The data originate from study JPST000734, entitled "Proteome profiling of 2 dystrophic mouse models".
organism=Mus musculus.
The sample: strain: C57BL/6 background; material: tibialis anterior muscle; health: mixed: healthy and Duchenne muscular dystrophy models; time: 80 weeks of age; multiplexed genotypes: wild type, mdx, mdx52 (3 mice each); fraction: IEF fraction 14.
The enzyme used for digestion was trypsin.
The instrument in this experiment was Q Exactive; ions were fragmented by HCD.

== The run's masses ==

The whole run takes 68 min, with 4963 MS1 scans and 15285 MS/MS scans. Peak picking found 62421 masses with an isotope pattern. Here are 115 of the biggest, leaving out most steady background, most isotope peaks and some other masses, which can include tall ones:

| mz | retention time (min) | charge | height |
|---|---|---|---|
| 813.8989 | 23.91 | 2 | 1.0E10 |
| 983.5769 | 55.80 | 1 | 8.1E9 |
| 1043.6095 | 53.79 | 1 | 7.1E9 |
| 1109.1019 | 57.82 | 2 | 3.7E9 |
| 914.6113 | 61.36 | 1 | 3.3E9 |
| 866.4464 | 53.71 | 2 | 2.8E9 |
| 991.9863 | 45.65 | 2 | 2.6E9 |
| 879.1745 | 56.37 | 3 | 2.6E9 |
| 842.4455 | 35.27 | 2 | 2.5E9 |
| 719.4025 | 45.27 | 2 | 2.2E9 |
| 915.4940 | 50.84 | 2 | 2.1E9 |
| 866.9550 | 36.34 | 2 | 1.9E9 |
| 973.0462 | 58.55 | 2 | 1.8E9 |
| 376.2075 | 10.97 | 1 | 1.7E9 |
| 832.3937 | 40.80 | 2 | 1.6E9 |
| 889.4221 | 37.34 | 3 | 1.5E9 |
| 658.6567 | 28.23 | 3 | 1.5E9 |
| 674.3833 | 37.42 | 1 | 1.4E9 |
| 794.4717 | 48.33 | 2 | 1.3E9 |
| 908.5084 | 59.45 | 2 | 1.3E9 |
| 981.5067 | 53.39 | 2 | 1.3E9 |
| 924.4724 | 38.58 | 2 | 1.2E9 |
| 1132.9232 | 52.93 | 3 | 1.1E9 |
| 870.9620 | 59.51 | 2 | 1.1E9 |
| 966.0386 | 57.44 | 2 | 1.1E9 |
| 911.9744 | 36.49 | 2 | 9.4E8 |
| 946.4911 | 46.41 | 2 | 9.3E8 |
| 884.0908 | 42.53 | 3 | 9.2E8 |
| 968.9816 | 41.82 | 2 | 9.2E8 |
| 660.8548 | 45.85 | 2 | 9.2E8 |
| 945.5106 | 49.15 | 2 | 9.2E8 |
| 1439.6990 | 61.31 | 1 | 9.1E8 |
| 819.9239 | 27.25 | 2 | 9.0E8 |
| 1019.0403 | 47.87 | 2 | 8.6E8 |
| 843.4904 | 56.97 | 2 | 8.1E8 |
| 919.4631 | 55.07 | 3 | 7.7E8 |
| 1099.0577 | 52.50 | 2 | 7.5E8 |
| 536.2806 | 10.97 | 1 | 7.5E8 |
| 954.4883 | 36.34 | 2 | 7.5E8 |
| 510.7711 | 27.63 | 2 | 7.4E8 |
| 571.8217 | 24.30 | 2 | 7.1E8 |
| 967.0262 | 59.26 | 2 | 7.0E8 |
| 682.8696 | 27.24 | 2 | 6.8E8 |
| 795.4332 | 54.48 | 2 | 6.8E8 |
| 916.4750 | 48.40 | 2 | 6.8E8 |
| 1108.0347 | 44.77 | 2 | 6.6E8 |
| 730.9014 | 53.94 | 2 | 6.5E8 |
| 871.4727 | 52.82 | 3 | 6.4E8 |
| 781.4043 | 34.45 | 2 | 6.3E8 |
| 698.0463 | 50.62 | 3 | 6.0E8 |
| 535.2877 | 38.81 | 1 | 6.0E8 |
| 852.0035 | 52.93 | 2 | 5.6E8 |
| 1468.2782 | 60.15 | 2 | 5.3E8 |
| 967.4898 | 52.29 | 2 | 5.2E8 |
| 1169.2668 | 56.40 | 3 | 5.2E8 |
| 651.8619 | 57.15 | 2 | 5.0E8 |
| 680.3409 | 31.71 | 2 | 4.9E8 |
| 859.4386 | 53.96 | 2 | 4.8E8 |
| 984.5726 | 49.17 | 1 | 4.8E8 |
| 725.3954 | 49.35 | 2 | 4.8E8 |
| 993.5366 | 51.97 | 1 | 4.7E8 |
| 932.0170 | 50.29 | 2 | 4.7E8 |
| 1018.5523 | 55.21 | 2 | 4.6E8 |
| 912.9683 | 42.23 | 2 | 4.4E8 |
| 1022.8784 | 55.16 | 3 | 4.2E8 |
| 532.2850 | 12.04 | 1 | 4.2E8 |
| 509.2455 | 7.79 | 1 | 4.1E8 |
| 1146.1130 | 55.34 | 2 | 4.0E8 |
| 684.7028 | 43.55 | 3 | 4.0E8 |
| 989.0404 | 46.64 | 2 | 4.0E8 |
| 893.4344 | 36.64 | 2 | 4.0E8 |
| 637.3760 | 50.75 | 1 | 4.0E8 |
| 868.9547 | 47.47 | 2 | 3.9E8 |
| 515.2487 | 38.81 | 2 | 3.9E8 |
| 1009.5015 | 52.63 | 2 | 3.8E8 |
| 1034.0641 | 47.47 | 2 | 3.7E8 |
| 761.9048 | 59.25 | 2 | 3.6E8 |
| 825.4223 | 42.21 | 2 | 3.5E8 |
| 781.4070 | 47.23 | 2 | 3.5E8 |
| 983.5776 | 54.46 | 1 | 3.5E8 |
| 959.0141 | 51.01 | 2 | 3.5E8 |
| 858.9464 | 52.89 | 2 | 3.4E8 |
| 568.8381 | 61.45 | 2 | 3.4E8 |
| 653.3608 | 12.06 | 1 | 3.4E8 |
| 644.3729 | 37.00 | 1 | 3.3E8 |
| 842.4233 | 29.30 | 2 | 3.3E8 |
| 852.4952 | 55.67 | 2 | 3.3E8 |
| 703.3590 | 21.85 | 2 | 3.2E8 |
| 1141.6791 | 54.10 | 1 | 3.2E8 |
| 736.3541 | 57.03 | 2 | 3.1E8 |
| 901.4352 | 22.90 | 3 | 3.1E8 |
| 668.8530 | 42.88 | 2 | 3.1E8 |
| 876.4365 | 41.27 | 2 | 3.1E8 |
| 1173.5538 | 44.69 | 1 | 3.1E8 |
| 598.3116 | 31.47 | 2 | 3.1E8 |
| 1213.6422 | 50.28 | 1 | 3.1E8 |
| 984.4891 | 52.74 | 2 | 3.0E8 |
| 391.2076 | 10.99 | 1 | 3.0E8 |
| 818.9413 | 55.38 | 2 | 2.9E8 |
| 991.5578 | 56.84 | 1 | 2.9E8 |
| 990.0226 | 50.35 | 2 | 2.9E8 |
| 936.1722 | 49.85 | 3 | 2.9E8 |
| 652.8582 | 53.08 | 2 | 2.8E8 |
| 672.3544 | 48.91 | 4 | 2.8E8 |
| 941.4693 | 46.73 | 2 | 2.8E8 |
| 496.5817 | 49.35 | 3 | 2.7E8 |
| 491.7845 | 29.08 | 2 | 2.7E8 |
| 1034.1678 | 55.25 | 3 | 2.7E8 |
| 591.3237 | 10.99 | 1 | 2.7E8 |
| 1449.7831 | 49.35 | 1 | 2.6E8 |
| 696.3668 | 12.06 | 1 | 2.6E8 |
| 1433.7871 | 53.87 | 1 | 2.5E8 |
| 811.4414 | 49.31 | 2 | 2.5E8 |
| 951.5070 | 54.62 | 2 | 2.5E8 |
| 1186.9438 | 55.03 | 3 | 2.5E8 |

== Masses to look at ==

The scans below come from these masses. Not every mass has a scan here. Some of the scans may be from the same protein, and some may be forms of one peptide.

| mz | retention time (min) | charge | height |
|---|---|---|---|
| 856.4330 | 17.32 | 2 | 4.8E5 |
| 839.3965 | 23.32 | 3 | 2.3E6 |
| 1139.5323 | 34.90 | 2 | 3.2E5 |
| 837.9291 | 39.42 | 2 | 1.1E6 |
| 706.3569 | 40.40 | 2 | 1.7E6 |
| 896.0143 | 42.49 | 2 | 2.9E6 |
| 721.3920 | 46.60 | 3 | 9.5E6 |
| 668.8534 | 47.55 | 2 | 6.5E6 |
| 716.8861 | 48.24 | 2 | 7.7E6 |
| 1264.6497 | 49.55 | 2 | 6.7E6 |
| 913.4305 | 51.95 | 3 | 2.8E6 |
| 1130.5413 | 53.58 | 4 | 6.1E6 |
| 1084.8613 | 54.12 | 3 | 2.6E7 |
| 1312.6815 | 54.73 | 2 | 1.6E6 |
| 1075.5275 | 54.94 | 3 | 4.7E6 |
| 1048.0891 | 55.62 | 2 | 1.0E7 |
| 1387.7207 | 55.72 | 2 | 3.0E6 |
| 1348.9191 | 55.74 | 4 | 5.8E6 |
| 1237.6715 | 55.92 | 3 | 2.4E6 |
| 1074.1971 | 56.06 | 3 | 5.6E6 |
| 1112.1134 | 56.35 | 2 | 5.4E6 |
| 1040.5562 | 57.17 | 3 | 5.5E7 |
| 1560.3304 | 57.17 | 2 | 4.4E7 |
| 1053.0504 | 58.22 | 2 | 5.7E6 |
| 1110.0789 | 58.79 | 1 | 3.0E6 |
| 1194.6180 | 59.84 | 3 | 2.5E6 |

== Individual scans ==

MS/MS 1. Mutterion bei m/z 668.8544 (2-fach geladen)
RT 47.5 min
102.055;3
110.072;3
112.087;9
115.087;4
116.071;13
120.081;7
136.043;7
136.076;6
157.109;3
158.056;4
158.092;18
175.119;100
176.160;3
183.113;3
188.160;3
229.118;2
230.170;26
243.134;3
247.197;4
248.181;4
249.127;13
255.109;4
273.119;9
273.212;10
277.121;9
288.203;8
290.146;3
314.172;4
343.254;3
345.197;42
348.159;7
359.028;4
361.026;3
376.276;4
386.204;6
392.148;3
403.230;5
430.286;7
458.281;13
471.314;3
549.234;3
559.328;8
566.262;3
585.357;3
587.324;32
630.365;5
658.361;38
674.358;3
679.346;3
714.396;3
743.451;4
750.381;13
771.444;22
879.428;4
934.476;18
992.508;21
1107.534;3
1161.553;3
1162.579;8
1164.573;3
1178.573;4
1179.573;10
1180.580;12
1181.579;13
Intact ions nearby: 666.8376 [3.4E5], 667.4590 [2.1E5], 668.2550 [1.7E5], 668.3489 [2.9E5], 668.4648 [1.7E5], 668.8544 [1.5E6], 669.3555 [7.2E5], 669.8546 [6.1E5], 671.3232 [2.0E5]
Leading candidate: (tmt)-DLEALM(diox)LDR, highly likely
Protein: Phosphoglucomutase-1 (Pgm1, Q9D0F9)
Fragment matches:
175.119 → y1 +R
290.146 → y2 +D
403.230 → y3 +L
566.262 → y4 +M(diox)
679.346 → y5 +L
750.381 → y6 +A
879.428 → y7 +E
992.508 → y8 +L
345.197 → b1 +(tmt)-D
458.281 → b2 +L
587.324 → b3 +E
658.361 → b4 +A
771.444 → b5 +L
934.476 → b6 +M(diox)
1162.579 → b8 +LD
157.109 → y1-H2O
158.092 → y1-NH3
273.119 → y2-NH3
386.204 → y3-NH3
549.234 → y4-NH3
430.286 → a2
559.328 → a3
630.365 → a4
743.451 → a5
229.118 → int(LD)
243.134 → int(LE)
249.127 → int(LM(diox)-CO)
277.121 → int(LM(diox))
314.172 → int(LEA)
348.159 → int(ALM(diox))
392.148 → int(M(diox)LD)
102.055 → imm(E)
112.087 → imm(R-NH3)
230.170 → intact tag

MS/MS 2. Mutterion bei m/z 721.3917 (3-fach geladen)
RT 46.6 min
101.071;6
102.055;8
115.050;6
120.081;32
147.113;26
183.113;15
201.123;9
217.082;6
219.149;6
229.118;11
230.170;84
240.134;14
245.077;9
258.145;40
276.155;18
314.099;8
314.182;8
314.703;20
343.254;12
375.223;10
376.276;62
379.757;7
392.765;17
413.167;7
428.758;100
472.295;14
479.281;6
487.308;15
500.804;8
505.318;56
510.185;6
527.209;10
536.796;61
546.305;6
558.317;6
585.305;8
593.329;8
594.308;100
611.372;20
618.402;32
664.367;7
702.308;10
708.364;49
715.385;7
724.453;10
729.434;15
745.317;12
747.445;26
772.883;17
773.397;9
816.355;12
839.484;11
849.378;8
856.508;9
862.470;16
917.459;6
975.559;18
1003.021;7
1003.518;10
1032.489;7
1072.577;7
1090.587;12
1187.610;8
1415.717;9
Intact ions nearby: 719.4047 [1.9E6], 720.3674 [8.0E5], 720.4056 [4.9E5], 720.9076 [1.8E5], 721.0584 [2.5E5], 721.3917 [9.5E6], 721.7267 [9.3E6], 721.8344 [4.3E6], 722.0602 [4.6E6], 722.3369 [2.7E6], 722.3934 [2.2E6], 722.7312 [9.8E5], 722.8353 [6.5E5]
Leading candidate: (tmt)-IERLDTDDLDEIEK(tmt), almost certain
Protein: ATP-dependent RNA helicase DDX19A (Ddx19a, Q61655)
Fragment matches:
376.276 → y1 +K(tmt)
505.318 → y2 +E
618.402 → y3 +I
747.445 → y4 +E
862.470 → y5 +D
975.559 → y6 +L
1090.587 → y7 +D
343.254 → b1 +(tmt)-I
472.295 → b2 +E
314.703 → b3^2 +R
856.508 → b5 +LD
428.758 → b5^2
479.281 → b6^2 +T
1072.577 → b7 +D
536.796 → b7^2
1187.610 → b8 +D
594.308 → b8^2
1415.717 → b10 +LD
708.364 → b10^2
772.883 → b11^2 +E
487.308 → y2-H2O
729.434 → y4-H2O
611.372 → b3-NH3
724.453 → b4-NH3
839.484 → b5-NH3
585.305 → b8-H2O^2
715.385 → prec-H2O^3
201.123 → int(LD-CO)
217.082 → int(DT)
229.118 → int(LD)
245.077 → int(DE)
102.055 → imm(E)
230.170 → intact tag

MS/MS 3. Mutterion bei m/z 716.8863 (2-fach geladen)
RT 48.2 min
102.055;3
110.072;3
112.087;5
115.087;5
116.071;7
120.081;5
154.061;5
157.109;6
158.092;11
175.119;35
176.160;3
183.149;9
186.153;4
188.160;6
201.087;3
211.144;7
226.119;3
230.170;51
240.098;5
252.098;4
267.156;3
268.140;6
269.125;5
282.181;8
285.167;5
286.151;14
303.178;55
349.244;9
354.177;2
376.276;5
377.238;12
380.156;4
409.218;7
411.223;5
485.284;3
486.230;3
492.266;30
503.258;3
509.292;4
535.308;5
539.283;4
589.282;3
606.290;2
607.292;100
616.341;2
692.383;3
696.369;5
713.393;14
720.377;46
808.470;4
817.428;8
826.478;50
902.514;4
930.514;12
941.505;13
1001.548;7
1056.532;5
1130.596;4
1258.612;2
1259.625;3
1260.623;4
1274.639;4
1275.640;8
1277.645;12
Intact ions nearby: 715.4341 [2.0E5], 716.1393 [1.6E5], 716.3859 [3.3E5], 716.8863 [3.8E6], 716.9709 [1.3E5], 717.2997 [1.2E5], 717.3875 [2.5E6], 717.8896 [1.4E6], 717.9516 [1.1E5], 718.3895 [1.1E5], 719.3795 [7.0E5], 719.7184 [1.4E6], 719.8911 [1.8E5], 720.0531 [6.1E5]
Leading candidate: (tmt)-FDDLPLAEQR, almost certain
Protein: Sarcoplasmic/endoplasmic reticulum calcium ATPase 1 (Atp2a1, Q8R429)
Fragment matches:
175.119 → y1 +R
303.178 → y2 +Q
503.258 → y4 +AE
616.341 → y5 +L
713.393 → y6 +P
826.478 → y7 +L
941.505 → y8 +D
1056.532 → y9 +D
377.238 → b1 +(tmt)-F
492.266 → b2 +D
607.292 → b3 +D
720.377 → b4 +L
817.428 → b5 +P
930.514 → b6 +L
1001.548 → b7 +A
1130.596 → b8 +E
157.109 → y1-H2O
158.092 → y1-NH3
285.167 → y2-H2O
286.151 → y2-NH3
486.230 → y4-NH3
696.369 → y6-NH3
808.470 → y7-H2O
589.282 → b3-H2O
349.244 → a1
692.383 → a4
902.514 → a6
183.149 → int(LP-CO)
201.087 → int(AE)
211.144 → int(LP)
282.181 → int(PLA)
411.223 → int(PLAE)
539.283 → int(PLAEQ)
102.055 → imm(E)
112.087 → imm(R-NH3)
120.081 → imm(F)
230.170 → intact tag

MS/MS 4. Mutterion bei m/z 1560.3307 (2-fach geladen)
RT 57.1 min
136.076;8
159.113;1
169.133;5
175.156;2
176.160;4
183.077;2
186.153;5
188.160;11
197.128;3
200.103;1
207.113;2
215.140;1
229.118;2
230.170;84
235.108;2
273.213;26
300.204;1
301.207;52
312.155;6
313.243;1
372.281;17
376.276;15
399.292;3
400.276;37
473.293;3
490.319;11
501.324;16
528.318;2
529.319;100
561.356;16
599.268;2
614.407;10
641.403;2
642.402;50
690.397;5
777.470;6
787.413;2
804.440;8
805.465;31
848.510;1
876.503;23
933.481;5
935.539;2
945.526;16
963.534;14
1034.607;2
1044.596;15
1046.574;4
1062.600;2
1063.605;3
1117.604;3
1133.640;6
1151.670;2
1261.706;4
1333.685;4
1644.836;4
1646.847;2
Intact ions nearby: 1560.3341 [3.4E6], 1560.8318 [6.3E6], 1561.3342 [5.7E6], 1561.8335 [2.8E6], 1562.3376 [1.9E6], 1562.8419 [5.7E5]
Leading candidate: (tmt)-AVEIYASVAQLTPVDSEALENEANK(tmt), almost certain
Protein: Laminin subunit gamma-1 (Lamc1, P02468)
Fragment matches:
376.276 → y1 +K(tmt)
490.319 → y2 +N
561.356 → y3 +A
690.397 → y4 +E
804.440 → y5 +N
933.481 → y6 +E
1046.574 → y7 +L
1117.604 → y8 +A
1333.685 → y10 +SE
1644.836 → y13 +PVD
301.207 → b1 +(tmt)-A
400.276 → b2 +V
529.319 → b3 +E
642.402 → b4 +I
805.465 → b5 +Y
876.503 → b6 +A
963.534 → b7 +S
1062.600 → b8 +V
1133.640 → b9 +A
1261.706 → b10 +Q
473.293 → y2-NH3
787.413 → y5-NH3
945.526 → b7-H2O
1044.596 → b8-H2O
273.213 → a1
372.281 → a2
501.324 → a3
614.407 → a4
777.470 → a5
848.510 → a6
935.539 → a7
1034.607 → a8
169.133 → int(PV-CO)
197.128 → int(PV)
200.103 → int(AQ)
207.113 → int(YA-CO)
215.140 → int(LT)
229.118 → int(VE)
235.108 → int(YA)
312.155 → int(PVD)
599.268 → int(PVDSEA)
136.076 → imm(Y)
230.170 → intact tag
1063.605 → b8 iso1

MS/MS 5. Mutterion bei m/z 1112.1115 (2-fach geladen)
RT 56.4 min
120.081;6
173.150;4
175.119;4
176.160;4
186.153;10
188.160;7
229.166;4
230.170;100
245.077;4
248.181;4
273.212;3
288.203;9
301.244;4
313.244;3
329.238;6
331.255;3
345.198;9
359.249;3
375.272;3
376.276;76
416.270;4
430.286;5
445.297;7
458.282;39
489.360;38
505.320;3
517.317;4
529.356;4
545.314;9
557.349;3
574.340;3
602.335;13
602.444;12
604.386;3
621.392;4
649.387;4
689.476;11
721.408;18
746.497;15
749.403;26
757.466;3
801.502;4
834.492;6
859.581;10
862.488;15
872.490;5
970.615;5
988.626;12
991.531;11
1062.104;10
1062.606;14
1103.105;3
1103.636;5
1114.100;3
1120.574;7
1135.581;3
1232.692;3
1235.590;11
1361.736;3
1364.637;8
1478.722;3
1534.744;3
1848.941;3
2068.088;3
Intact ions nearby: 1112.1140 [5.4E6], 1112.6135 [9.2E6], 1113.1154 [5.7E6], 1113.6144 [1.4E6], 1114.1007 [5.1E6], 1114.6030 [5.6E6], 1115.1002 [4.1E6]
Leading candidate: (tmt)-K(succ)SGFIEEDELGSILK(tmt), highly likely
Protein: Parvalbumin alpha (Pvalb, P32848)
Fragment matches:
376.276 → y1 +K(tmt)
489.360 → y2 +L
602.444 → y3 +I
689.476 → y4 +S
746.497 → y5 +G
859.581 → y6 +L
988.626 → y7 +E
1232.692 → y9 +ED
1361.736 → y10 +E
458.282 → b1 +(tmt)-K(succ)
545.314 → b2 +S
602.335 → b3 +G
749.403 → b4 +F
862.488 → b5 +I
991.531 → b6 +E
1120.574 → b7 +E
1235.590 → b8 +D
1364.637 → b9 +E
1534.744 → b11 +LG
359.249 → y1-NH3
970.615 → y7-H2O
430.286 → a1
517.317 → a2
574.340 → a3
721.408 → a4
834.492 → a5
1103.105 → prec-H2O^2
245.077 → int(ED)
120.081 → imm(F)
230.170 → intact tag

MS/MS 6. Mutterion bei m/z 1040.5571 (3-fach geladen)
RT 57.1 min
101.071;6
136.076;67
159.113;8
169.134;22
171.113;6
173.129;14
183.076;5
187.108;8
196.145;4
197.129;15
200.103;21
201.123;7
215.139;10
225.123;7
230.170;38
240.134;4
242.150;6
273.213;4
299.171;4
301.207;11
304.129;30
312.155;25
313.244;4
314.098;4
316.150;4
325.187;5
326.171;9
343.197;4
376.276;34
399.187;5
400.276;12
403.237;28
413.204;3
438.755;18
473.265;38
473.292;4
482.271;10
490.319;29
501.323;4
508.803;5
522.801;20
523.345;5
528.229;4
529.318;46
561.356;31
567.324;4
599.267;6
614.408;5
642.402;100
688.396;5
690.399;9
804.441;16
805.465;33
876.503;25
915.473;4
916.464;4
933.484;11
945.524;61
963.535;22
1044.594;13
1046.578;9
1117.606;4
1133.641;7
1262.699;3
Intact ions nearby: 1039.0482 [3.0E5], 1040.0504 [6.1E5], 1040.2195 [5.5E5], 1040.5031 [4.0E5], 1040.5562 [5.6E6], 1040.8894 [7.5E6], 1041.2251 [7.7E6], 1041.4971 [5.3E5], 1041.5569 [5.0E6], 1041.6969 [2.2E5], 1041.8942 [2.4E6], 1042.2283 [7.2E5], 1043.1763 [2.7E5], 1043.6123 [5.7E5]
Same neutral mass as scan 4, in a different charge state and at about the same time. Recurring here: that scan's y1, y2, y3, y4, y5, y6, y7 and y8.
Leading candidate: (tmt)-AVEIYASVAQLTPVDSEALENEANK(tmt), almost certain
Protein: Laminin subunit gamma-1 (Lamc1, P02468)
Fragment matches:
376.276 → y1 +K(tmt)
490.319 → y2 +N
561.356 → y3 +A
690.399 → y4 +E
804.441 → y5 +N
933.484 → y6 +E
1046.578 → y7 +L
1117.606 → y8 +A
301.207 → b1 +(tmt)-A
400.276 → b2 +V
529.318 → b3 +E
642.402 → b4 +I
805.465 → b5 +Y
876.503 → b6 +A
963.535 → b7 +S
1133.641 → b9 +VA
473.292 → y2-NH3
915.473 → y6-H2O
916.464 → y6-NH3
945.524 → b7-H2O
1044.594 → b8-H2O
273.213 → a1
501.323 → a3
614.408 → a4
159.113 → int(SV-CO)
169.134 → int(PV-CO)
171.113 → int(VA)
187.108 → int(SV)
197.129 → int(PV)
200.103 → int(AQ)
215.139 → int(LT)
242.150 → int(QL)
299.171 → int(VAQ)
312.155 → int(PVD)
325.187 → int(QLT-H2O)
343.197 → int(QLT)
399.187 → int(PVDS)
413.204 → int(TPVD)
528.229 → int(PVDSE)
599.267 → int(PVDSEA)
101.071 → imm(Q)
136.076 → imm(Y)
230.170 → intact tag

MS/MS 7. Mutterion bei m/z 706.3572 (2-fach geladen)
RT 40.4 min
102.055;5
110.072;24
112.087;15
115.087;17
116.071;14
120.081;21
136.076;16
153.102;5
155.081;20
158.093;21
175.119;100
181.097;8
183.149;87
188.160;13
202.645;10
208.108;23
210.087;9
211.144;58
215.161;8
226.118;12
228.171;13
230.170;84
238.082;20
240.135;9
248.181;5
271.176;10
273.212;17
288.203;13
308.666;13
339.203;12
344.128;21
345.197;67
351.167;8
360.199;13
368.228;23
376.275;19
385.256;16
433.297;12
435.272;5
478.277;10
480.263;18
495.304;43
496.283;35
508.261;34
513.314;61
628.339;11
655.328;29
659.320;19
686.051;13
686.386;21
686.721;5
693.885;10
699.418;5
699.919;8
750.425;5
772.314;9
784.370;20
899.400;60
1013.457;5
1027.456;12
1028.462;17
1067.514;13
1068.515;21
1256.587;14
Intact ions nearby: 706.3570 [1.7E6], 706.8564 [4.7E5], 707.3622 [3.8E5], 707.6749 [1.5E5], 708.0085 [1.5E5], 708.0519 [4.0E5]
Leading candidate: (tmt)-DYFEDQPLR, almost certain
Protein: Probable tRNA(His) guanylyltransferase (Thg1l, Q9CY52)
Fragment matches:
175.119 → y1 +R
288.203 → y2 +L
385.256 → y3 +P
513.314 → y4 +Q
628.339 → y5 +D
1067.514 → y8 +YFE
345.197 → b1 +(tmt)-D
508.261 → b2 +Y
655.328 → b3 +F
784.370 → b4 +E
899.400 → b5 +D
1027.456 → b6 +Q
158.093 → y1-NH3
271.176 → y2-NH3
368.228 → y3-NH3
495.304 → y4-H2O
496.283 → y4-NH3
480.263 → a2
183.149 → int(PL-CO)
211.144 → int(PL)
226.118 → int(QP)
339.203 → int(QPL)
102.055 → imm(E)
112.087 → imm(R-NH3)
120.081 → imm(F)
136.076 → imm(Y)
230.170 → intact tag

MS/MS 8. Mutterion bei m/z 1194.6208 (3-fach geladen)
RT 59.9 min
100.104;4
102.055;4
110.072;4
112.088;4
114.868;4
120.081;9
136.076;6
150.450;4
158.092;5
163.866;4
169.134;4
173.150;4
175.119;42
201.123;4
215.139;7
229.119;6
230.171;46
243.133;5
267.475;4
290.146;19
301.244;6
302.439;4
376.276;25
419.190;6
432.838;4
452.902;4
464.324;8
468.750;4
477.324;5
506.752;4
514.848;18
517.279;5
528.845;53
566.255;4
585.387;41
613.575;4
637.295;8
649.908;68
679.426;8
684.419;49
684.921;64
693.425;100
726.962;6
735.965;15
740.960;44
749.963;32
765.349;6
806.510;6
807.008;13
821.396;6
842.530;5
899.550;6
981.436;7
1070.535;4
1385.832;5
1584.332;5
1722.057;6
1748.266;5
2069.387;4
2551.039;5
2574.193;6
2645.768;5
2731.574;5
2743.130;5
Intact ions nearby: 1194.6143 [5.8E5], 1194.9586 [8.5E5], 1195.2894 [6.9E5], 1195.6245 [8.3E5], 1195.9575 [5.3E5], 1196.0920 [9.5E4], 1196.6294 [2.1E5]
Leading candidate: (tmt)-VK(tmt)LQELESLIANLGTGDDM(ox)VTDQAFEDR, almost certain
Protein: Laminin subunit gamma-1 (Lamc1, P02468)
Fragment matches:
175.119 → y1 +R
290.146 → y2 +D
419.190 → y3 +E
566.255 → y4 +F
637.295 → y5 +A
765.349 → y6 +Q
981.436 → y8 +TD
464.324 → b4^2
528.845 → b5^2 +E
585.387 → b6^2 +L
649.908 → b7^2 +E
1385.832 → b8 +S
693.425 → b8^2
749.963 → b9^2 +L
806.510 → b10^2 +I
158.092 → y1-NH3
684.419 → b8-H2O^2
740.960 → b9-H2O^2
301.244 → a1
201.123 → int(SL)
215.139 → int(EL-CO)
243.133 → int(EL)
102.055 → imm(E)
112.088 → imm(R-NH3)
120.081 → imm(F)
230.171 → intact tag
684.921 → b8-H2O^2 iso1

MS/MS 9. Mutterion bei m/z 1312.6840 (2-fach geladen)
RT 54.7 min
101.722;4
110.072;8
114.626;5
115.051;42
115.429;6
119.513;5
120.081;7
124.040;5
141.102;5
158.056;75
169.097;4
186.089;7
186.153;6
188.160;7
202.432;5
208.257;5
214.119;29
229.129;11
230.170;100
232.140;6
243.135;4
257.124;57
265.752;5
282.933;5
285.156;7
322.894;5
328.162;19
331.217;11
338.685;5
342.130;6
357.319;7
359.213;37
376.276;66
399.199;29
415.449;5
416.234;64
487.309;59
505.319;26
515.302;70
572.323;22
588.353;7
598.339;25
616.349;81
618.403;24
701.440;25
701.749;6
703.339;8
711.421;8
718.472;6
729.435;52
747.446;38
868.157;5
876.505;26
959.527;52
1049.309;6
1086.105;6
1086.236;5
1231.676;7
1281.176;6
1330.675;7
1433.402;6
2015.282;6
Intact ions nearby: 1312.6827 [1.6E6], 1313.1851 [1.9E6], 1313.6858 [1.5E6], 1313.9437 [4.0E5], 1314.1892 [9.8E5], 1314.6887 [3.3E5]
Leading candidate: (tmt)-EGVTIFTM(ox)GIEGANPDELEK(tmt), almost certain
Protein: Collagen alpha-6(VI) chain (Col6a6, Q8C6K9)
Fragment matches:
376.276 → y1 +K(tmt)
505.319 → y2 +E
618.403 → y3 +L
747.446 → y4 +E
959.527 → y6 +PD
1330.675 → y10
359.213 → b1 +(tmt)-E
416.234 → b2 +G
515.302 → b3 +V
616.349 → b4 +T
729.435 → b5 +I
876.505 → b6 +F
598.339 → b4-H2O
711.421 → b5-H2O
331.217 → a1
487.309 → a3
588.353 → a4
701.440 → a5
186.089 → int(AN)
243.135 → int(IE)
342.130 → int(PDE)
120.081 → imm(F)
230.170 → intact tag

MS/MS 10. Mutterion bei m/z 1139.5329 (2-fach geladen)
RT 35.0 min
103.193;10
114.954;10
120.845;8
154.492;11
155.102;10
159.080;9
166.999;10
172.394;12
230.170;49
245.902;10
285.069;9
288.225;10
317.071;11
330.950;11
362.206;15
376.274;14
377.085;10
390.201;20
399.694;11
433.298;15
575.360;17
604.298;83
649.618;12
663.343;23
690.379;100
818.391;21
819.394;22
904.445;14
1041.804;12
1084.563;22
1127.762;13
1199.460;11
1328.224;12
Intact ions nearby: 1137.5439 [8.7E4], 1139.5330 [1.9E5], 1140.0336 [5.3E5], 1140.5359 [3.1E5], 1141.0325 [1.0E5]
Leading candidate: (tmt)-C(cam)VDVDEC(cam)SPPAEPC(cam)GK(tmt), highly likely
Protein: Fibulin-1 (Fbln1, Q08879)
Fragment matches:
376.274 → y1 +K(tmt)
433.298 → y2 +G
690.379 → y4 +PC(cam)
1084.563 → y8
390.201 → b1 +(tmt)-C(cam)
604.298 → b3 +VD
818.391 → b5 +VD
362.206 → a1
230.170 → intact tag
819.394 → b5 iso1

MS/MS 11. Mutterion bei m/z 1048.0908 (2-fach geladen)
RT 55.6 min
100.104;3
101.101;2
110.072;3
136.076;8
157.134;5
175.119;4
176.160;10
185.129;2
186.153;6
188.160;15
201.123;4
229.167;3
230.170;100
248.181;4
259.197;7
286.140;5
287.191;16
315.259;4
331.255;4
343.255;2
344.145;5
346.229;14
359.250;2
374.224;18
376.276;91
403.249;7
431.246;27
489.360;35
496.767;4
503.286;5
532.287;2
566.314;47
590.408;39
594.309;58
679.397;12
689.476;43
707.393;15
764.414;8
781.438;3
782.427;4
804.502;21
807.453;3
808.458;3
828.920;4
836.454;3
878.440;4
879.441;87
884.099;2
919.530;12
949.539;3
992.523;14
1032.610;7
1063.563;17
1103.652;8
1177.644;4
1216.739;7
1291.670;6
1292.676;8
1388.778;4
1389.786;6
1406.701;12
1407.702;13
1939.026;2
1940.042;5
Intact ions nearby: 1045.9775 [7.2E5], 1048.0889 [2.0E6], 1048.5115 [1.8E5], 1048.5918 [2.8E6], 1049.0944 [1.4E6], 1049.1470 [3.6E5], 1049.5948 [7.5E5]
Leading candidate: (tmt)-GSGYLGDIAIDDVTLK(tmt), almost certain
Protein: MAM domain-containing glycosylphosphatidylinositol anchor protein 1 (Mdga1, Q0PMG2)
Fragment matches:
376.276 → y1 +K(tmt)
489.360 → y2 +L
590.408 → y3 +T
689.476 → y4 +V
804.502 → y5 +D
919.530 → y6 +D
1032.610 → y7 +I
1103.652 → y8 +A
1216.739 → y9 +I
1388.778 → y11 +GD
287.191 → b1 +(tmt)-G
374.224 → b2 +S
431.246 → b3 +G
594.309 → b4 +Y
707.393 → b5 +L
764.414 → b6 +G
879.441 → b7 +D
992.523 → b8 +I
1063.563 → b9 +A
1291.670 → b11 +ID
1406.701 → b12 +D
359.250 → y1-NH3
259.197 → a1
346.229 → a2
403.249 → a3
566.314 → a4
679.397 → a5
157.134 → int(IA-CO)
185.129 → int(IA)
201.123 → int(VT)
286.140 → int(LGD)
344.145 → int(IDD)
136.076 → imm(Y)
230.170 → intact tag
1292.676 → b11 iso1
1389.786 → y11 iso1
1407.702 → b12 iso1

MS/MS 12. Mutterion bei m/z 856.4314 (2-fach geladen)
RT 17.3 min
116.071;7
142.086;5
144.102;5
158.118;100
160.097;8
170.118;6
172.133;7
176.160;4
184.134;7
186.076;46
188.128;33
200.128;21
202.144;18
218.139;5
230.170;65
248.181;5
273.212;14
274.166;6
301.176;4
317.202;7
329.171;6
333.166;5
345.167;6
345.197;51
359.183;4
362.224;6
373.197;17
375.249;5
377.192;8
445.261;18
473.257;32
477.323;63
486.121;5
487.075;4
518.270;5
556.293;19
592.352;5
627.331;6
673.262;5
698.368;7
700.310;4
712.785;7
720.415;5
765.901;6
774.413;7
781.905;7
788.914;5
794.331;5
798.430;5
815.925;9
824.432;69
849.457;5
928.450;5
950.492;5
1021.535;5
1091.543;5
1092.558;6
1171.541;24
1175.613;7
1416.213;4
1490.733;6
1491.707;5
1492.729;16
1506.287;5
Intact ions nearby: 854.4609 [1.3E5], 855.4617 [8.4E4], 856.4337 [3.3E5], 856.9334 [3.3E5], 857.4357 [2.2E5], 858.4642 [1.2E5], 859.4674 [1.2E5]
Leading candidate: (tmt)-DQM(ox)AATEQDK(tmt)T, almost certain
Protein: Sarcoplasmic/endoplasmic reticulum calcium ATPase 1 (Atp2a1, Q8R429)
Fragment matches:
477.323 → y2 +K(tmt)T
592.352 → y3 +D
720.415 → y4 +Q
849.457 → y5 +E
950.492 → y6 +T
1021.535 → y7 +A
1092.558 → y8 +A
345.197 → b1 +(tmt)-D
473.257 → b2 +Q
1175.613 → y9-CH4SO
556.293 → b3-CH4SO
627.331 → b4-CH4SO
698.368 → b5-CH4SO
1171.541 → b9-CH4SO
317.202 → a1
445.261 → a2
824.432 → prec-CH4SO^2
230.170 → intact tag

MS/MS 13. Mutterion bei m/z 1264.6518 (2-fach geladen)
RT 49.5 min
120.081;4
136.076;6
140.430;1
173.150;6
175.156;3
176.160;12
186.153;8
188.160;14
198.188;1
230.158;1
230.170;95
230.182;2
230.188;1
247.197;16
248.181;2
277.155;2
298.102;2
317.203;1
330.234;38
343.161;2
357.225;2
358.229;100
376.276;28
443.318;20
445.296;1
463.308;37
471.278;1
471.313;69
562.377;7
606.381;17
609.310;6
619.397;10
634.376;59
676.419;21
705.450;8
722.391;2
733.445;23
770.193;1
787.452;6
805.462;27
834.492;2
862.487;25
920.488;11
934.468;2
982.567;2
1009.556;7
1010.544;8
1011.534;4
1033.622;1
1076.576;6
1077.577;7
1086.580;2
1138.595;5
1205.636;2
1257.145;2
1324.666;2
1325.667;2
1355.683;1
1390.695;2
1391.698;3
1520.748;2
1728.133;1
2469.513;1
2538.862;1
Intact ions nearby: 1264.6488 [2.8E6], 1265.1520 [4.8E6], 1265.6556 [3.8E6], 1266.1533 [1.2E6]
Leading candidate: (tmt)-QLYVEFEGEQGVDEGGVSK(tmt), almost certain
Protein: Ubiquitin-protein ligase E3A (Ube3a, O08759)
Fragment matches:
376.276 → y1 +K(tmt)
463.308 → y2 +S
562.377 → y3 +V
619.397 → y4 +G
676.419 → y5 +G
805.462 → y6 +E
920.488 → y7 +D
1076.576 → y9 +GV
1390.695 → y12 +GEQ
358.229 → b1 +(tmt)-Q
471.313 → b2 +L
634.376 → b3 +Y
733.445 → b4 +V
862.487 → b5 +E
1009.556 → b6 +F
1138.595 → b7 +E
1324.666 → b9 +GE
445.296 → y2-H2O
787.452 → y6-H2O
330.234 → a1
443.318 → a2
606.381 → a3
705.450 → a4
834.492 → a5
277.155 → int(LY)
343.161 → int(EGGV)
120.081 → imm(F)
136.076 → imm(Y)
230.170 → intact tag
1077.577 → y9 iso1
1325.667 → b9 iso1
1391.698 → y12 iso1

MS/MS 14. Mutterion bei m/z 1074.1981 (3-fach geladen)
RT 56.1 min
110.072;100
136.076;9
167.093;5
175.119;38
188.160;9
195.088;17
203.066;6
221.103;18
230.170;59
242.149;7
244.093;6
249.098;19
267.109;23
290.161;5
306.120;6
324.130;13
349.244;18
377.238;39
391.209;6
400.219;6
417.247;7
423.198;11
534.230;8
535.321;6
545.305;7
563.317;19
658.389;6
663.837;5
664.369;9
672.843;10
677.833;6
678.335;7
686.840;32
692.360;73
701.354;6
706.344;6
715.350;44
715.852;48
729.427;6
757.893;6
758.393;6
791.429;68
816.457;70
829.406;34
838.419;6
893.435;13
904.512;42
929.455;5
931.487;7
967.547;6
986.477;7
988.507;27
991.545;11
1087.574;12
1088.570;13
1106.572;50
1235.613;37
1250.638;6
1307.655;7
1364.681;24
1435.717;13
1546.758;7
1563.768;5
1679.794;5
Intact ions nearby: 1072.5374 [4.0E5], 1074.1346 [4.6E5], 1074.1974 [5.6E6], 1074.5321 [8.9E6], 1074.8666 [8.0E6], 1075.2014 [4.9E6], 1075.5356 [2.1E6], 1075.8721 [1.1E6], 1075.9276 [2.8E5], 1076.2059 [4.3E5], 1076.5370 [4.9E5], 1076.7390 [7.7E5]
Leading candidate: (tmt)-FWEVISDEHGIDQAGGYVGDSALQLER, almost certain
Protein: Tubulin beta-6 chain (Tubb6, Q922F4)
Fragment matches:
175.119 → y1 +R
417.247 → y3 +LE
545.305 → y4 +Q
658.389 → y5 +L
729.427 → y6 +A
816.457 → y7 +S
931.487 → y8 +D
988.507 → y9 +G
1087.574 → y10 +V
1250.638 → y11 +Y
1307.655 → y12 +G
1364.681 → y13 +G
1435.717 → y14 +A
1563.768 → y15 +Q
377.238 → b1 +(tmt)-F
563.317 → b2 +W
692.360 → b3 +E
791.429 → b4 +V
904.512 → b5 +I
991.545 → b6 +S
1106.572 → b7 +D
1235.613 → b8 +E
686.840 → b9^2 +H
715.350 → b10^2 +G
829.406 → b12^2 +ID
893.435 → b13^2 +Q
400.219 → y3-NH3
1546.758 → y15-NH3
1088.570 → b7-H2O
677.833 → b9-H2O^2
706.344 → b10-H2O^2
349.244 → a1
535.321 → a2
664.369 → a3
167.093 → int(HG-CO)
195.088 → int(HG)
203.066 → int(SD)
242.149 → int(LQ)
244.093 → int(DQ)
249.098 → int(EH-H2O)
267.109 → int(EH)
306.120 → int(EHG-H2O)
324.130 → int(EHG)
423.198 → int(HGID)
110.072 → imm(H)
136.076 → imm(Y)
230.170 → intact tag
678.335 → b9-H2O^2 iso1
715.852 → b10^2 iso1

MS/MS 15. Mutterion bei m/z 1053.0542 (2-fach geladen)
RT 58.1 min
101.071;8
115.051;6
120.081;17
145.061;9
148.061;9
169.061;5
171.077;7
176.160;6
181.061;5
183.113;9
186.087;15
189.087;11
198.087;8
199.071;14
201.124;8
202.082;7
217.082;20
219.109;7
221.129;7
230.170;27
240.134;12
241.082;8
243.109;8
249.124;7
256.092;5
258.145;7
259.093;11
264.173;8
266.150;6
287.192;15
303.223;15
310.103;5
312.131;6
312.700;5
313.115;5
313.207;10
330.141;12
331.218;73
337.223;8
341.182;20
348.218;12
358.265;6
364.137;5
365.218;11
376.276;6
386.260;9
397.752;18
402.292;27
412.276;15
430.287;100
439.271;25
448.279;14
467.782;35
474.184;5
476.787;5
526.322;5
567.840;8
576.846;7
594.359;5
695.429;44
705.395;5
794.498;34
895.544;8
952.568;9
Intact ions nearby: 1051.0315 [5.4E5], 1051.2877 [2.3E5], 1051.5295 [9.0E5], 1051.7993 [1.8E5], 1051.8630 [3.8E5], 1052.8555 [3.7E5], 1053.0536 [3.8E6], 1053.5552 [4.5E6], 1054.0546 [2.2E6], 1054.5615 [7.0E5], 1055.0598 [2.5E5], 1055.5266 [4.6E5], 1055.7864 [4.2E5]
Leading candidate: (tmt)-TVPPAVTGVTFLSGGQSEE, highly likely
Protein: Fructose-bisphosphate aldolase A (Aldoa, P05064)
Fragment matches:
148.061 → y1 +E
364.137 → y3 +SE
331.218 → b1 +(tmt)-T
430.287 → b2 +V
695.429 → b5 +PPA
794.498 → b6 +V
895.544 → b7 +T
952.568 → b8 +G
259.093 → y2-H2O
474.184 → y4-H2O
412.276 → b2-H2O
303.223 → a1
402.292 → a2
115.051 → int(GG)
145.061 → int(SG)
183.113 → int(VT-H2O)
186.087 → int(GQ)
189.087 → int(SE-CO)
199.071 → int(SE-H2O)
201.124 → int(VT)
202.082 → int(SGG)
217.082 → int(SE)
221.129 → int(TF-CO)
240.134 → int(VTG-H2O)
243.109 → int(GGQ)
249.124 → int(TF)
258.145 → int(VTG)
266.150 → int(PPA)
330.141 → int(SGGQ)
365.218 → int(VPPA)
101.071 → imm(Q)
120.081 → imm(F)
230.170 → intact tag

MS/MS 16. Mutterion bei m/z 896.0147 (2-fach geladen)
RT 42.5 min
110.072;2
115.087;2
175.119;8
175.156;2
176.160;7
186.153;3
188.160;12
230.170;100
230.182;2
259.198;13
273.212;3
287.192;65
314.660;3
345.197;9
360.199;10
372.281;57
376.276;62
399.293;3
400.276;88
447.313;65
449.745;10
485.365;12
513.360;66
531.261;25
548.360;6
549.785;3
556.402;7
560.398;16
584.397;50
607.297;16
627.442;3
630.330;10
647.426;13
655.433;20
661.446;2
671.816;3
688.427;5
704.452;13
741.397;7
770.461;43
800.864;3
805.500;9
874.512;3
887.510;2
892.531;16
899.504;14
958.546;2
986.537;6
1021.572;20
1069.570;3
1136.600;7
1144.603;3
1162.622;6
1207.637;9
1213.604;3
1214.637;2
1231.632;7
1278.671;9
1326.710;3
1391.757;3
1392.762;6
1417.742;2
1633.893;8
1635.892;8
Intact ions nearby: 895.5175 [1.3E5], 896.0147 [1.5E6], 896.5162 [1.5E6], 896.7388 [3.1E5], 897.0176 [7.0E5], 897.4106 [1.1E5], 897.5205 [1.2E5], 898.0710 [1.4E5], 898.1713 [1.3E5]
Leading candidate: (tmt)-GILAADESTGSIAK(tmt), almost certain
Protein: Fructose-bisphosphate aldolase A (Aldoa, P05064)
Fragment matches:
376.276 → y1 +K(tmt)
447.313 → y2 +A
560.398 → y3 +I
647.426 → y4 +S
704.452 → y5 +G
805.500 → y6 +T
892.531 → y7 +S
1021.572 → y8 +E
1136.600 → y9 +D
1207.637 → y10 +A
1278.671 → y11 +A
1391.757 → y12 +L
287.192 → b1 +(tmt)-G
400.276 → b2 +I
513.360 → b3 +L
584.397 → b4 +A
655.433 → b5 +A
770.461 → b6 +D
899.504 → b7 +E
986.537 → b8 +S
1144.603 → b10 +TG
1231.632 → b11 +S
874.512 → y7-H2O
1069.570 → b9-H2O
1326.710 → b12-H2O
259.198 → a1
372.281 → a2
485.365 → a3
556.402 → a4
627.442 → a5
958.546 → a8
887.510 → prec-NH3^2
230.170 → intact tag

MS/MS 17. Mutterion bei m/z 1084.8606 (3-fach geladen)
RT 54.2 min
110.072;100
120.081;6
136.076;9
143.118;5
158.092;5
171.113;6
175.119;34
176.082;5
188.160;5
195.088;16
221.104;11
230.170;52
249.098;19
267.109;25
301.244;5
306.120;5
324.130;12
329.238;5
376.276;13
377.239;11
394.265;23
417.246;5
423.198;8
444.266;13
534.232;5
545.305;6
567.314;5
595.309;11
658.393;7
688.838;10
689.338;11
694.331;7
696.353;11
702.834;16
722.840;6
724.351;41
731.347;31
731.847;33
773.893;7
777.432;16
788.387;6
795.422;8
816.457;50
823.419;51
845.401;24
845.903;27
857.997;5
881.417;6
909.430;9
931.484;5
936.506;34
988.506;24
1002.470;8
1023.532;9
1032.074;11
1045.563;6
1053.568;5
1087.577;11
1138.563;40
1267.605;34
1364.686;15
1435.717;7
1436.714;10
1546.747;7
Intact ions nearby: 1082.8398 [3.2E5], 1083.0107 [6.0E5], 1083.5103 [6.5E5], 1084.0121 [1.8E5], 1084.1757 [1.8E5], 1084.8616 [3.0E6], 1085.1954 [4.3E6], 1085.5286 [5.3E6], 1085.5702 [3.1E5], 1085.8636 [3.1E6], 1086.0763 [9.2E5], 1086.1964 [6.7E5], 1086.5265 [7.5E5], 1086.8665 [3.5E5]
Compared with scan 14, this peptide measures about 31.99 Da heavier. Recurring here: scan 14's y4, y5, y7, y8, y9, y10, y13 and y14. Shifted by that mass: scan 14's b2 to 595.309, b3 to 724.351, b4 to 823.419, b5 to 936.506, b6 to 1023.532.
Leading candidate: (tmt)-FW(diox)EVISDEHGIDQAGGYVGDSALQLER, highly likely
Protein: Tubulin beta-6 chain (Tubb6, Q922F4)
Fragment matches:
175.119 → y1 +R
417.246 → y3 +LE
545.305 → y4 +Q
658.393 → y5 +L
816.457 → y7 +SA
931.484 → y8 +D
988.506 → y9 +G
1087.577 → y10 +V
1364.686 → y13 +GGY
1435.717 → y14 +A
377.239 → b1 +(tmt)-F
595.309 → b2 +W(diox)
724.351 → b3 +E
823.419 → b4 +V
936.506 → b5 +I
1023.532 → b6 +S
1138.563 → b7 +D
1267.605 → b8 +E
702.834 → b9^2 +H
731.347 → b10^2 +G
845.401 → b12^2 +ID
909.430 → b13^2 +Q
158.092 → y1-NH3
1546.747 → y15-NH3
567.314 → a2
696.353 → a3
795.422 → a4
143.118 → int(GI-CO)
171.113 → int(GI)
195.088 → int(HG)
249.098 → int(EH-H2O)
267.109 → int(EH)
306.120 → int(EHG-H2O)
324.130 → int(EHG)
423.198 → int(HGID)
110.072 → imm(H)
120.081 → imm(F)
136.076 → imm(Y)
230.170 → intact tag
731.847 → b10^2 iso1
845.903 → b12^2 iso1
1436.714 → y14 iso1

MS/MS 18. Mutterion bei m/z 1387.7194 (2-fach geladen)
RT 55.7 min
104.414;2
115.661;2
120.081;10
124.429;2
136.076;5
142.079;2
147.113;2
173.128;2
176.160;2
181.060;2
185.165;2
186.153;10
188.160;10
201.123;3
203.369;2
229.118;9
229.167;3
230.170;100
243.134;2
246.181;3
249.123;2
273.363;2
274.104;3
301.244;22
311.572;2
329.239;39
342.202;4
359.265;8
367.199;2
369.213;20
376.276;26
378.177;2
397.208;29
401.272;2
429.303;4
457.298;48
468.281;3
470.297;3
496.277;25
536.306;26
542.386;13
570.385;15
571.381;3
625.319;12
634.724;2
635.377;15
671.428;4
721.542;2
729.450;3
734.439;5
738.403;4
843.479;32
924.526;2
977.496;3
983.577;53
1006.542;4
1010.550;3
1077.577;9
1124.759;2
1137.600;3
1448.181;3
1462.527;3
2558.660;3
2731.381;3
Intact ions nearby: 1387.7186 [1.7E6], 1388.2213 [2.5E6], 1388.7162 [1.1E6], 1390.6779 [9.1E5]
Leading candidate: (tmt)-VQITGDYASGVTVEDFEVVC(cam)K(tmt), almost certain
Protein: AMP deaminase 1 (Ampd1, Q3V1D3)
Fragment matches:
376.276 → y1 +K(tmt)
536.306 → y2 +C(cam)
635.377 → y3 +V
734.439 → y4 +V
1010.550 → y6 +FE
329.239 → b1 +(tmt)-V
457.298 → b2 +Q
570.385 → b3 +I
671.428 → b4 +T
843.479 → b6 +GD
1006.542 → b7 +Y
1077.577 → b8 +A
301.244 → a1
429.303 → a2
542.386 → a3
173.128 → int(VT-CO)
201.123 → int(VT)
229.118 → int(VE)
274.104 → int(TGD)
120.081 → imm(F)
136.076 → imm(Y)
230.170 → intact tag

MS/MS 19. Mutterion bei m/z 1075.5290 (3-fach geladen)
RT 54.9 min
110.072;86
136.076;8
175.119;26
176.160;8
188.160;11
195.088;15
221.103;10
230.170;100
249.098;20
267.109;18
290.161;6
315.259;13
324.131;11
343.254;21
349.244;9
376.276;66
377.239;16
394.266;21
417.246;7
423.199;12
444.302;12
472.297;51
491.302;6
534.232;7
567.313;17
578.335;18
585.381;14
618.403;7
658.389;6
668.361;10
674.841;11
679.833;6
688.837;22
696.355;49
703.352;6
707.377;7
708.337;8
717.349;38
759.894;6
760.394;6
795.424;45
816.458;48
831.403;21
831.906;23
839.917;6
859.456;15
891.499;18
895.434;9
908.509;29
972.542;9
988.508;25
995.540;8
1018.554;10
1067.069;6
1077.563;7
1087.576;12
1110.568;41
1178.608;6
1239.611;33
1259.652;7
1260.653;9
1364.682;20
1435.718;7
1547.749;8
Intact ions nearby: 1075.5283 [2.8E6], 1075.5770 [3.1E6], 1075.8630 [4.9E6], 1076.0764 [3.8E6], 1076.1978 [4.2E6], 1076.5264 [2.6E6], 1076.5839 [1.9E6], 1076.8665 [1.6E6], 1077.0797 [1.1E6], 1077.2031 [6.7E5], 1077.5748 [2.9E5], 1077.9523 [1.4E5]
Relative to scan 14, the neutral mass is about 3.99 Da heavier. The peaks in common include scan 14's y1, y3, y5, y7, y9, y10, y13 and y14. Moved by the same mass: that scan's b2 to 567.313, b3 to 696.355, b4 to 795.424, b5 to 908.509, b6 to 995.540.
Leading candidate: (tmt)-FW(kyn)EVISDEHGIDQAGGYVGDSALQLER, highly likely
Protein: Tubulin beta-6 chain (Tubb6, Q922F4)
Fragment matches:
175.119 → y1 +R
417.246 → y3 +LE
658.389 → y5 +LQ
816.458 → y7 +SA
988.508 → y9 +GD
1087.576 → y10 +V
1364.682 → y13 +GGY
1435.718 → y14 +A
377.239 → b1 +(tmt)-F
567.313 → b2 +W(kyn)
696.355 → b3 +E
795.424 → b4 +V
908.509 → b5 +I
995.540 → b6 +S
1110.568 → b7 +D
1239.611 → b8 +E
688.837 → b9^2 +H
717.349 → b10^2 +G
831.403 → b12^2 +ID
895.434 → b13^2 +Q
679.833 → b9-H2O^2
708.337 → b10-H2O^2
349.244 → a1
668.361 → a3
195.088 → int(HG)
249.098 → int(EH-H2O)
267.109 → int(EH)
324.131 → int(EHG)
423.199 → int(HGID)
110.072 → imm(H)
136.076 → imm(Y)
230.170 → intact tag
831.906 → b12^2 iso1

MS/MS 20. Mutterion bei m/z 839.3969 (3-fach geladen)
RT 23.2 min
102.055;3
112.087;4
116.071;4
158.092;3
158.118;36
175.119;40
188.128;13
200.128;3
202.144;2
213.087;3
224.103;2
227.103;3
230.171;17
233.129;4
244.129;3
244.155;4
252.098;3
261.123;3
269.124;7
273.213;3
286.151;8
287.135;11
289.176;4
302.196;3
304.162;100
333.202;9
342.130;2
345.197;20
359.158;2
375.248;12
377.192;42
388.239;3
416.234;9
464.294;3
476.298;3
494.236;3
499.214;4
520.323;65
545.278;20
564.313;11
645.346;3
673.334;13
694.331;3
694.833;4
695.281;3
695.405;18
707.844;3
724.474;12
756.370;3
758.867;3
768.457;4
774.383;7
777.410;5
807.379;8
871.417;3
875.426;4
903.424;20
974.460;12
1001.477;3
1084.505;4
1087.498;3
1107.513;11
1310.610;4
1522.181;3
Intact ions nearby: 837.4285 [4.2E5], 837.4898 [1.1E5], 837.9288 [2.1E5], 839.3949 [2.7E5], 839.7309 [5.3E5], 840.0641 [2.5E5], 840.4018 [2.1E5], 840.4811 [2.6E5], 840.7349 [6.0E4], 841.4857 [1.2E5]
Leading candidate: (tmt)-DAEQTEPEQREPTPYPDER, almost certain
Protein: Microtubule-associated protein 1A (Map1a, Q9QYR6)
Fragment matches:
175.119 → y1 +R
304.162 → y2 +E
974.460 → y8
694.331 → y11^2 +QRE
807.379 → y13^2 +PE
345.197 → b1 +(tmt)-D
416.234 → b2 +A
545.278 → b3 +E
673.334 → b4 +Q
774.383 → b5 +T
903.424 → b6 +E
158.092 → y1-NH3
286.151 → y2-H2O
287.135 → y2-NH3
499.214 → y4-NH3
756.370 → b5-H2O
388.239 → a2
875.426 → a6
213.087 → int(PD)
227.103 → int(EP)
233.129 → int(PY-CO)
261.123 → int(PY)
342.130 → int(PDE)
359.158 → int(EQT)
102.055 → imm(E)
112.087 → imm(R-NH3)
230.171 → intact tag
694.833 → y11^2 iso1

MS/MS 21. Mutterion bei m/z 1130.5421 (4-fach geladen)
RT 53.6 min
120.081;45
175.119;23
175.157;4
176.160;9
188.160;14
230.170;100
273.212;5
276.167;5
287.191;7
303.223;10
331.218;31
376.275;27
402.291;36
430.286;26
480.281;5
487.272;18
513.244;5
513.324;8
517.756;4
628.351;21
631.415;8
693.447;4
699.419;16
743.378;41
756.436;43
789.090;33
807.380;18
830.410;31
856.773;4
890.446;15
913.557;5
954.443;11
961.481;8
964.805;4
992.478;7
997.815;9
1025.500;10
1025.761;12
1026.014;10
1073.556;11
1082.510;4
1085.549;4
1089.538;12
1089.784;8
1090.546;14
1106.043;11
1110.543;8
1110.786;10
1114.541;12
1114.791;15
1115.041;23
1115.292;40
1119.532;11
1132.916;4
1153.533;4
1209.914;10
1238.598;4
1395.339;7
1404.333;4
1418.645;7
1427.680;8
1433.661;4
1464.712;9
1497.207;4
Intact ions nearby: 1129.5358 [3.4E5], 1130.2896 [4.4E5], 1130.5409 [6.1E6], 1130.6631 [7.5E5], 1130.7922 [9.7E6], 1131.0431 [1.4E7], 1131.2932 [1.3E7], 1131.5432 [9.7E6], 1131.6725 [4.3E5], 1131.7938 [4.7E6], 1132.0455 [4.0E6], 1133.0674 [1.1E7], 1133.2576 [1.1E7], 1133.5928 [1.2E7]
Leading candidate: (tmt)-TVM(ox)DDFAQFLDTC(cam)C(cam)K(tmt)AADK(tmt)DTC(cam)FSTEGPNLVTR selected as M+2, about even; else (tmt)-TVM(ox)DDFAQ(deam)FLDTC(cam)C(cam)K(tmt)AADK(tmt)DTC(cam)FSTEGPNLVTR selected as M+1, about even
Deamidation and a 13C precursor both add about 1 Da.
Protein: Albumin (Alb, P07724)
Fragment matches (top candidate):
175.119 → y1 +R
276.167 → y2 +T
699.419 → y6
756.436 → y7 +G
1073.556 → y10 +STE
1106.043 → y18^2
331.218 → b1 +(tmt)-T
430.286 → b2 +V
807.380 → b5 +M(ox)DD
954.443 → b6 +F
1153.533 → b8 +AQ
1026.014 → y16-H2O^2
513.324 → b3-CH4SO
628.351 → b4-CH4SO
743.378 → b5-CH4SO
890.446 → b6-CH4SO
961.481 → b7-CH4SO
1089.538 → b8-CH4SO
1464.712 → b11-CH4SO
303.223 → a1
402.291 → a2
120.081 → imm(F)
230.170 → intact tag
1090.546 → b8-CH4SO iso1

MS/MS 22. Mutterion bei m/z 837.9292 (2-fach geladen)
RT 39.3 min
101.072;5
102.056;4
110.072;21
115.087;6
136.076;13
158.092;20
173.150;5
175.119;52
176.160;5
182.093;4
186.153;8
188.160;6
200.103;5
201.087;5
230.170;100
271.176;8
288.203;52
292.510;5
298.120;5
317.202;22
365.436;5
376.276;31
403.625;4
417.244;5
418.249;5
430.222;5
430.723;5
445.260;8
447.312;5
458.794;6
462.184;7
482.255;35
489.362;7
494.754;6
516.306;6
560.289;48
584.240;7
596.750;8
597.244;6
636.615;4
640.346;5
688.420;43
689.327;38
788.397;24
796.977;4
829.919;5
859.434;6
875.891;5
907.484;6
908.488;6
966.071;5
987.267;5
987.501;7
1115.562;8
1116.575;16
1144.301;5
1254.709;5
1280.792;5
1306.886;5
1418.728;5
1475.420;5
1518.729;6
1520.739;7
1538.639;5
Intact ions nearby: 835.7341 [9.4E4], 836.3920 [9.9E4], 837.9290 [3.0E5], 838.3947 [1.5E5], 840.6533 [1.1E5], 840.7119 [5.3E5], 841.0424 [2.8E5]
Leading candidate: (tmt)-SQDEVAQAAEELR, almost certain
Protein: Collagen alpha-6(VI) chain (Col6a6, Q8C6K9)
Fragment matches:
175.119 → y1 +R
288.203 → y2 +L
417.244 → y3 +E
1115.562 → y10
317.202 → b1 +(tmt)-S
445.260 → b2 +Q
560.289 → b3 +D
689.327 → b4 +E
788.397 → b5 +V
859.434 → b6 +A
987.501 → b7 +Q
158.092 → y1-NH3
271.176 → y2-NH3
101.072 → imm(Q)
102.056 → imm(E)
230.170 → intact tag

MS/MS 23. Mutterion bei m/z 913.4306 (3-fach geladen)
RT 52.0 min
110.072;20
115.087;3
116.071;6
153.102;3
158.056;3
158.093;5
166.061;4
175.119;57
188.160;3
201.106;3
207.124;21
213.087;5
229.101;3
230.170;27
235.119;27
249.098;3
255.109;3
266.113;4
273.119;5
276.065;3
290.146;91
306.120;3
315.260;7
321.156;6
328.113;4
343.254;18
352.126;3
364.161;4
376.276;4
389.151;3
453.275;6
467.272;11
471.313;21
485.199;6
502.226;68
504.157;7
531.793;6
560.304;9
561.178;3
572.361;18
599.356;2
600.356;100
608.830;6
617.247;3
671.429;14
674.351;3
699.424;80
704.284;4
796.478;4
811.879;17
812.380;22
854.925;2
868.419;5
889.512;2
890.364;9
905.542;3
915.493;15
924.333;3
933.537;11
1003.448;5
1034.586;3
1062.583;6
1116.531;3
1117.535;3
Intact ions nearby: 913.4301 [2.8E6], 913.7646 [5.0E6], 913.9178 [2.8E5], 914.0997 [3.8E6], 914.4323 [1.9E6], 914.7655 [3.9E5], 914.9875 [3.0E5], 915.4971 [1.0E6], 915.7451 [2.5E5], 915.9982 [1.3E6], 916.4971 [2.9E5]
Leading candidate: (tmt)-LQEVPHEGPMC(cam)DLLWSDPDDR, almost certain
Protein: Serine/threonine-protein phosphatase 2A catalytic subunit alpha isoform (Ppp2ca, P63330) (or a close relative)
Fragment matches:
175.119 → y1 +R
290.146 → y2 +D
502.226 → y4 +PD
617.247 → y5 +D
704.284 → y6 +S
890.364 → y7 +W
1003.448 → y8 +L
1116.531 → y9 +L
343.254 → b1 +(tmt)-L
471.313 → b2 +Q
600.356 → b3 +E
699.424 → b4 +V
796.478 → b5 +P
933.537 → b6 +H
467.272 → b6^2
1062.583 → b7 +E
531.793 → b7^2
560.304 → b8^2 +G
608.830 → b9^2 +P
674.351 → b10^2 +M
811.879 → b12^2 +C(cam)D
868.419 → b13^2 +L
158.093 → y1-NH3
273.119 → y2-NH3
485.199 → y4-NH3
315.260 → a1
572.361 → a3
671.429 → a4
905.542 → a6
1034.586 → a7
201.106 → int(PM-CO)
207.124 → int(PH-CO)
213.087 → int(DP)
229.101 → int(PM)
235.119 → int(PH)
276.065 → int(C(cam)D)
328.113 → int(DPD)
364.161 → int(PHE)
389.151 → int(C(cam)DL)
504.157 → int(PMC(cam)D)
110.072 → imm(H)
230.170 → intact tag
812.380 → b12^2 iso1
1117.535 → y9 iso1

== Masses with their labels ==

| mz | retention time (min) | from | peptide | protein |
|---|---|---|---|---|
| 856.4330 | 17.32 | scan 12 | (tmt)-DQM(ox)AATEQDK(tmt)T | Atp2a1 |
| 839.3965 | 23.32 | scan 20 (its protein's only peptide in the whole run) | (tmt)-DAEQTEPEQREPTPYPDER | Map1a (rests on one peptide) |
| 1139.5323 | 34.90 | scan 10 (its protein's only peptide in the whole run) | (tmt)-C(cam)VDVDEC(cam)SPPAEPC(cam)GK(tmt) | Fbln1 (rests on one peptide) |
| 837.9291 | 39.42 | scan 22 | (tmt)-SQDEVAQAAEELR | Col6a6 |
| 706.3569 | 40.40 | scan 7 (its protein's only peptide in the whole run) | (tmt)-DYFEDQPLR | Thg1l (rests on one peptide) |
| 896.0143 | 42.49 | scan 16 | (tmt)-GILAADESTGSIAK(tmt) | Aldoa |
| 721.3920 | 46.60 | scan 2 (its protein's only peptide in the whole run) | (tmt)-IERLDTDDLDEIEK(tmt) | Ddx19a (rests on one peptide) |
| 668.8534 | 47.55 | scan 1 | (tmt)-DLEALM(diox)LDR | Pgm1 |
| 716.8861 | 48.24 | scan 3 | (tmt)-FDDLPLAEQR | Atp2a1 |
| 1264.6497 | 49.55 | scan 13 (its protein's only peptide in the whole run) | (tmt)-QLYVEFEGEQGVDEGGVSK(tmt) | Ube3a (rests on one peptide) |
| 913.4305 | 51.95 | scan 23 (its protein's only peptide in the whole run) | (tmt)-LQEVPHEGPMC(cam)DLLWSDPDDR | Ppp2ca (or a close relative) (rests on one peptide) |
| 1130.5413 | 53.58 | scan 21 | (tmt)-TVM(ox)DDFAQFLDTC(cam)C(cam)K(tmt)AADK(tmt)DTC(cam)FSTEGPNLVTR selected as M+2 (uncertain) | Alb |
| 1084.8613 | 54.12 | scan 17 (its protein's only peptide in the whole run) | (tmt)-FW(diox)EVISDEHGIDQAGGYVGDSALQLER | Tubb6 (rests on one peptide) |
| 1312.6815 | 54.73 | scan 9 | (tmt)-EGVTIFTM(ox)GIEGANPDELEK(tmt) | Col6a6 |
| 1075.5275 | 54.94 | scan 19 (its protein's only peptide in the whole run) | (tmt)-FW(kyn)EVISDEHGIDQAGGYVGDSALQLER | Tubb6 (rests on one peptide) |
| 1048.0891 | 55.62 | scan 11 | (tmt)-GSGYLGDIAIDDVTLK(tmt) | Mdga1 |
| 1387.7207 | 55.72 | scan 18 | (tmt)-VQITGDYASGVTVEDFEVVC(cam)K(tmt) | Ampd1 |
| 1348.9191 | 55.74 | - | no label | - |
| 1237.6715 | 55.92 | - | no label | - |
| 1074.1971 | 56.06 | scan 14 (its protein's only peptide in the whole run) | (tmt)-FWEVISDEHGIDQAGGYVGDSALQLER | Tubb6 (rests on one peptide) |
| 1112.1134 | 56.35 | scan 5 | (tmt)-K(succ)SGFIEEDELGSILK(tmt) | Pvalb |
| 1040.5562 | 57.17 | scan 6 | (tmt)-AVEIYASVAQLTPVDSEALENEANK(tmt) | Lamc1 |
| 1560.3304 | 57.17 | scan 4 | (tmt)-AVEIYASVAQLTPVDSEALENEANK(tmt) | Lamc1 |
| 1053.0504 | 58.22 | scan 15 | (tmt)-TVPPAVTGVTFLSGGQSEE | Aldoa |
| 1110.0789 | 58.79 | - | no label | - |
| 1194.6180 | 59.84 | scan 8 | (tmt)-VK(tmt)LQELESLIANLGTGDDM(ox)VTDQAFEDR | Lamc1 |

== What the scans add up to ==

- Scans 3 and 12: 2 peptides of Sarcoplasmic/endoplasmic reticulum calcium ATPase 1 (Atp2a1, Q8R429). These scans cover residues 237-247 and 658-667 of its 994 residues.
- Scans 4, 6 and 8: 2 peptides of Laminin subunit gamma-1 (Lamc1, P02468). These scans cover residues 1045-1072 and 1262-1286 of its 1607 residues.
- Scans 9 and 22: 2 peptides of Collagen alpha-6(VI) chain (Col6a6, Q8C6K9). These scans cover residues 357-376 and 1113-1125 of its 2265 residues.
- Scans 15 and 16: 2 peptides of Fructose-bisphosphate aldolase A (Aldoa, P05064). These scans cover residues 29-42 and 260-278 of its 364 residues.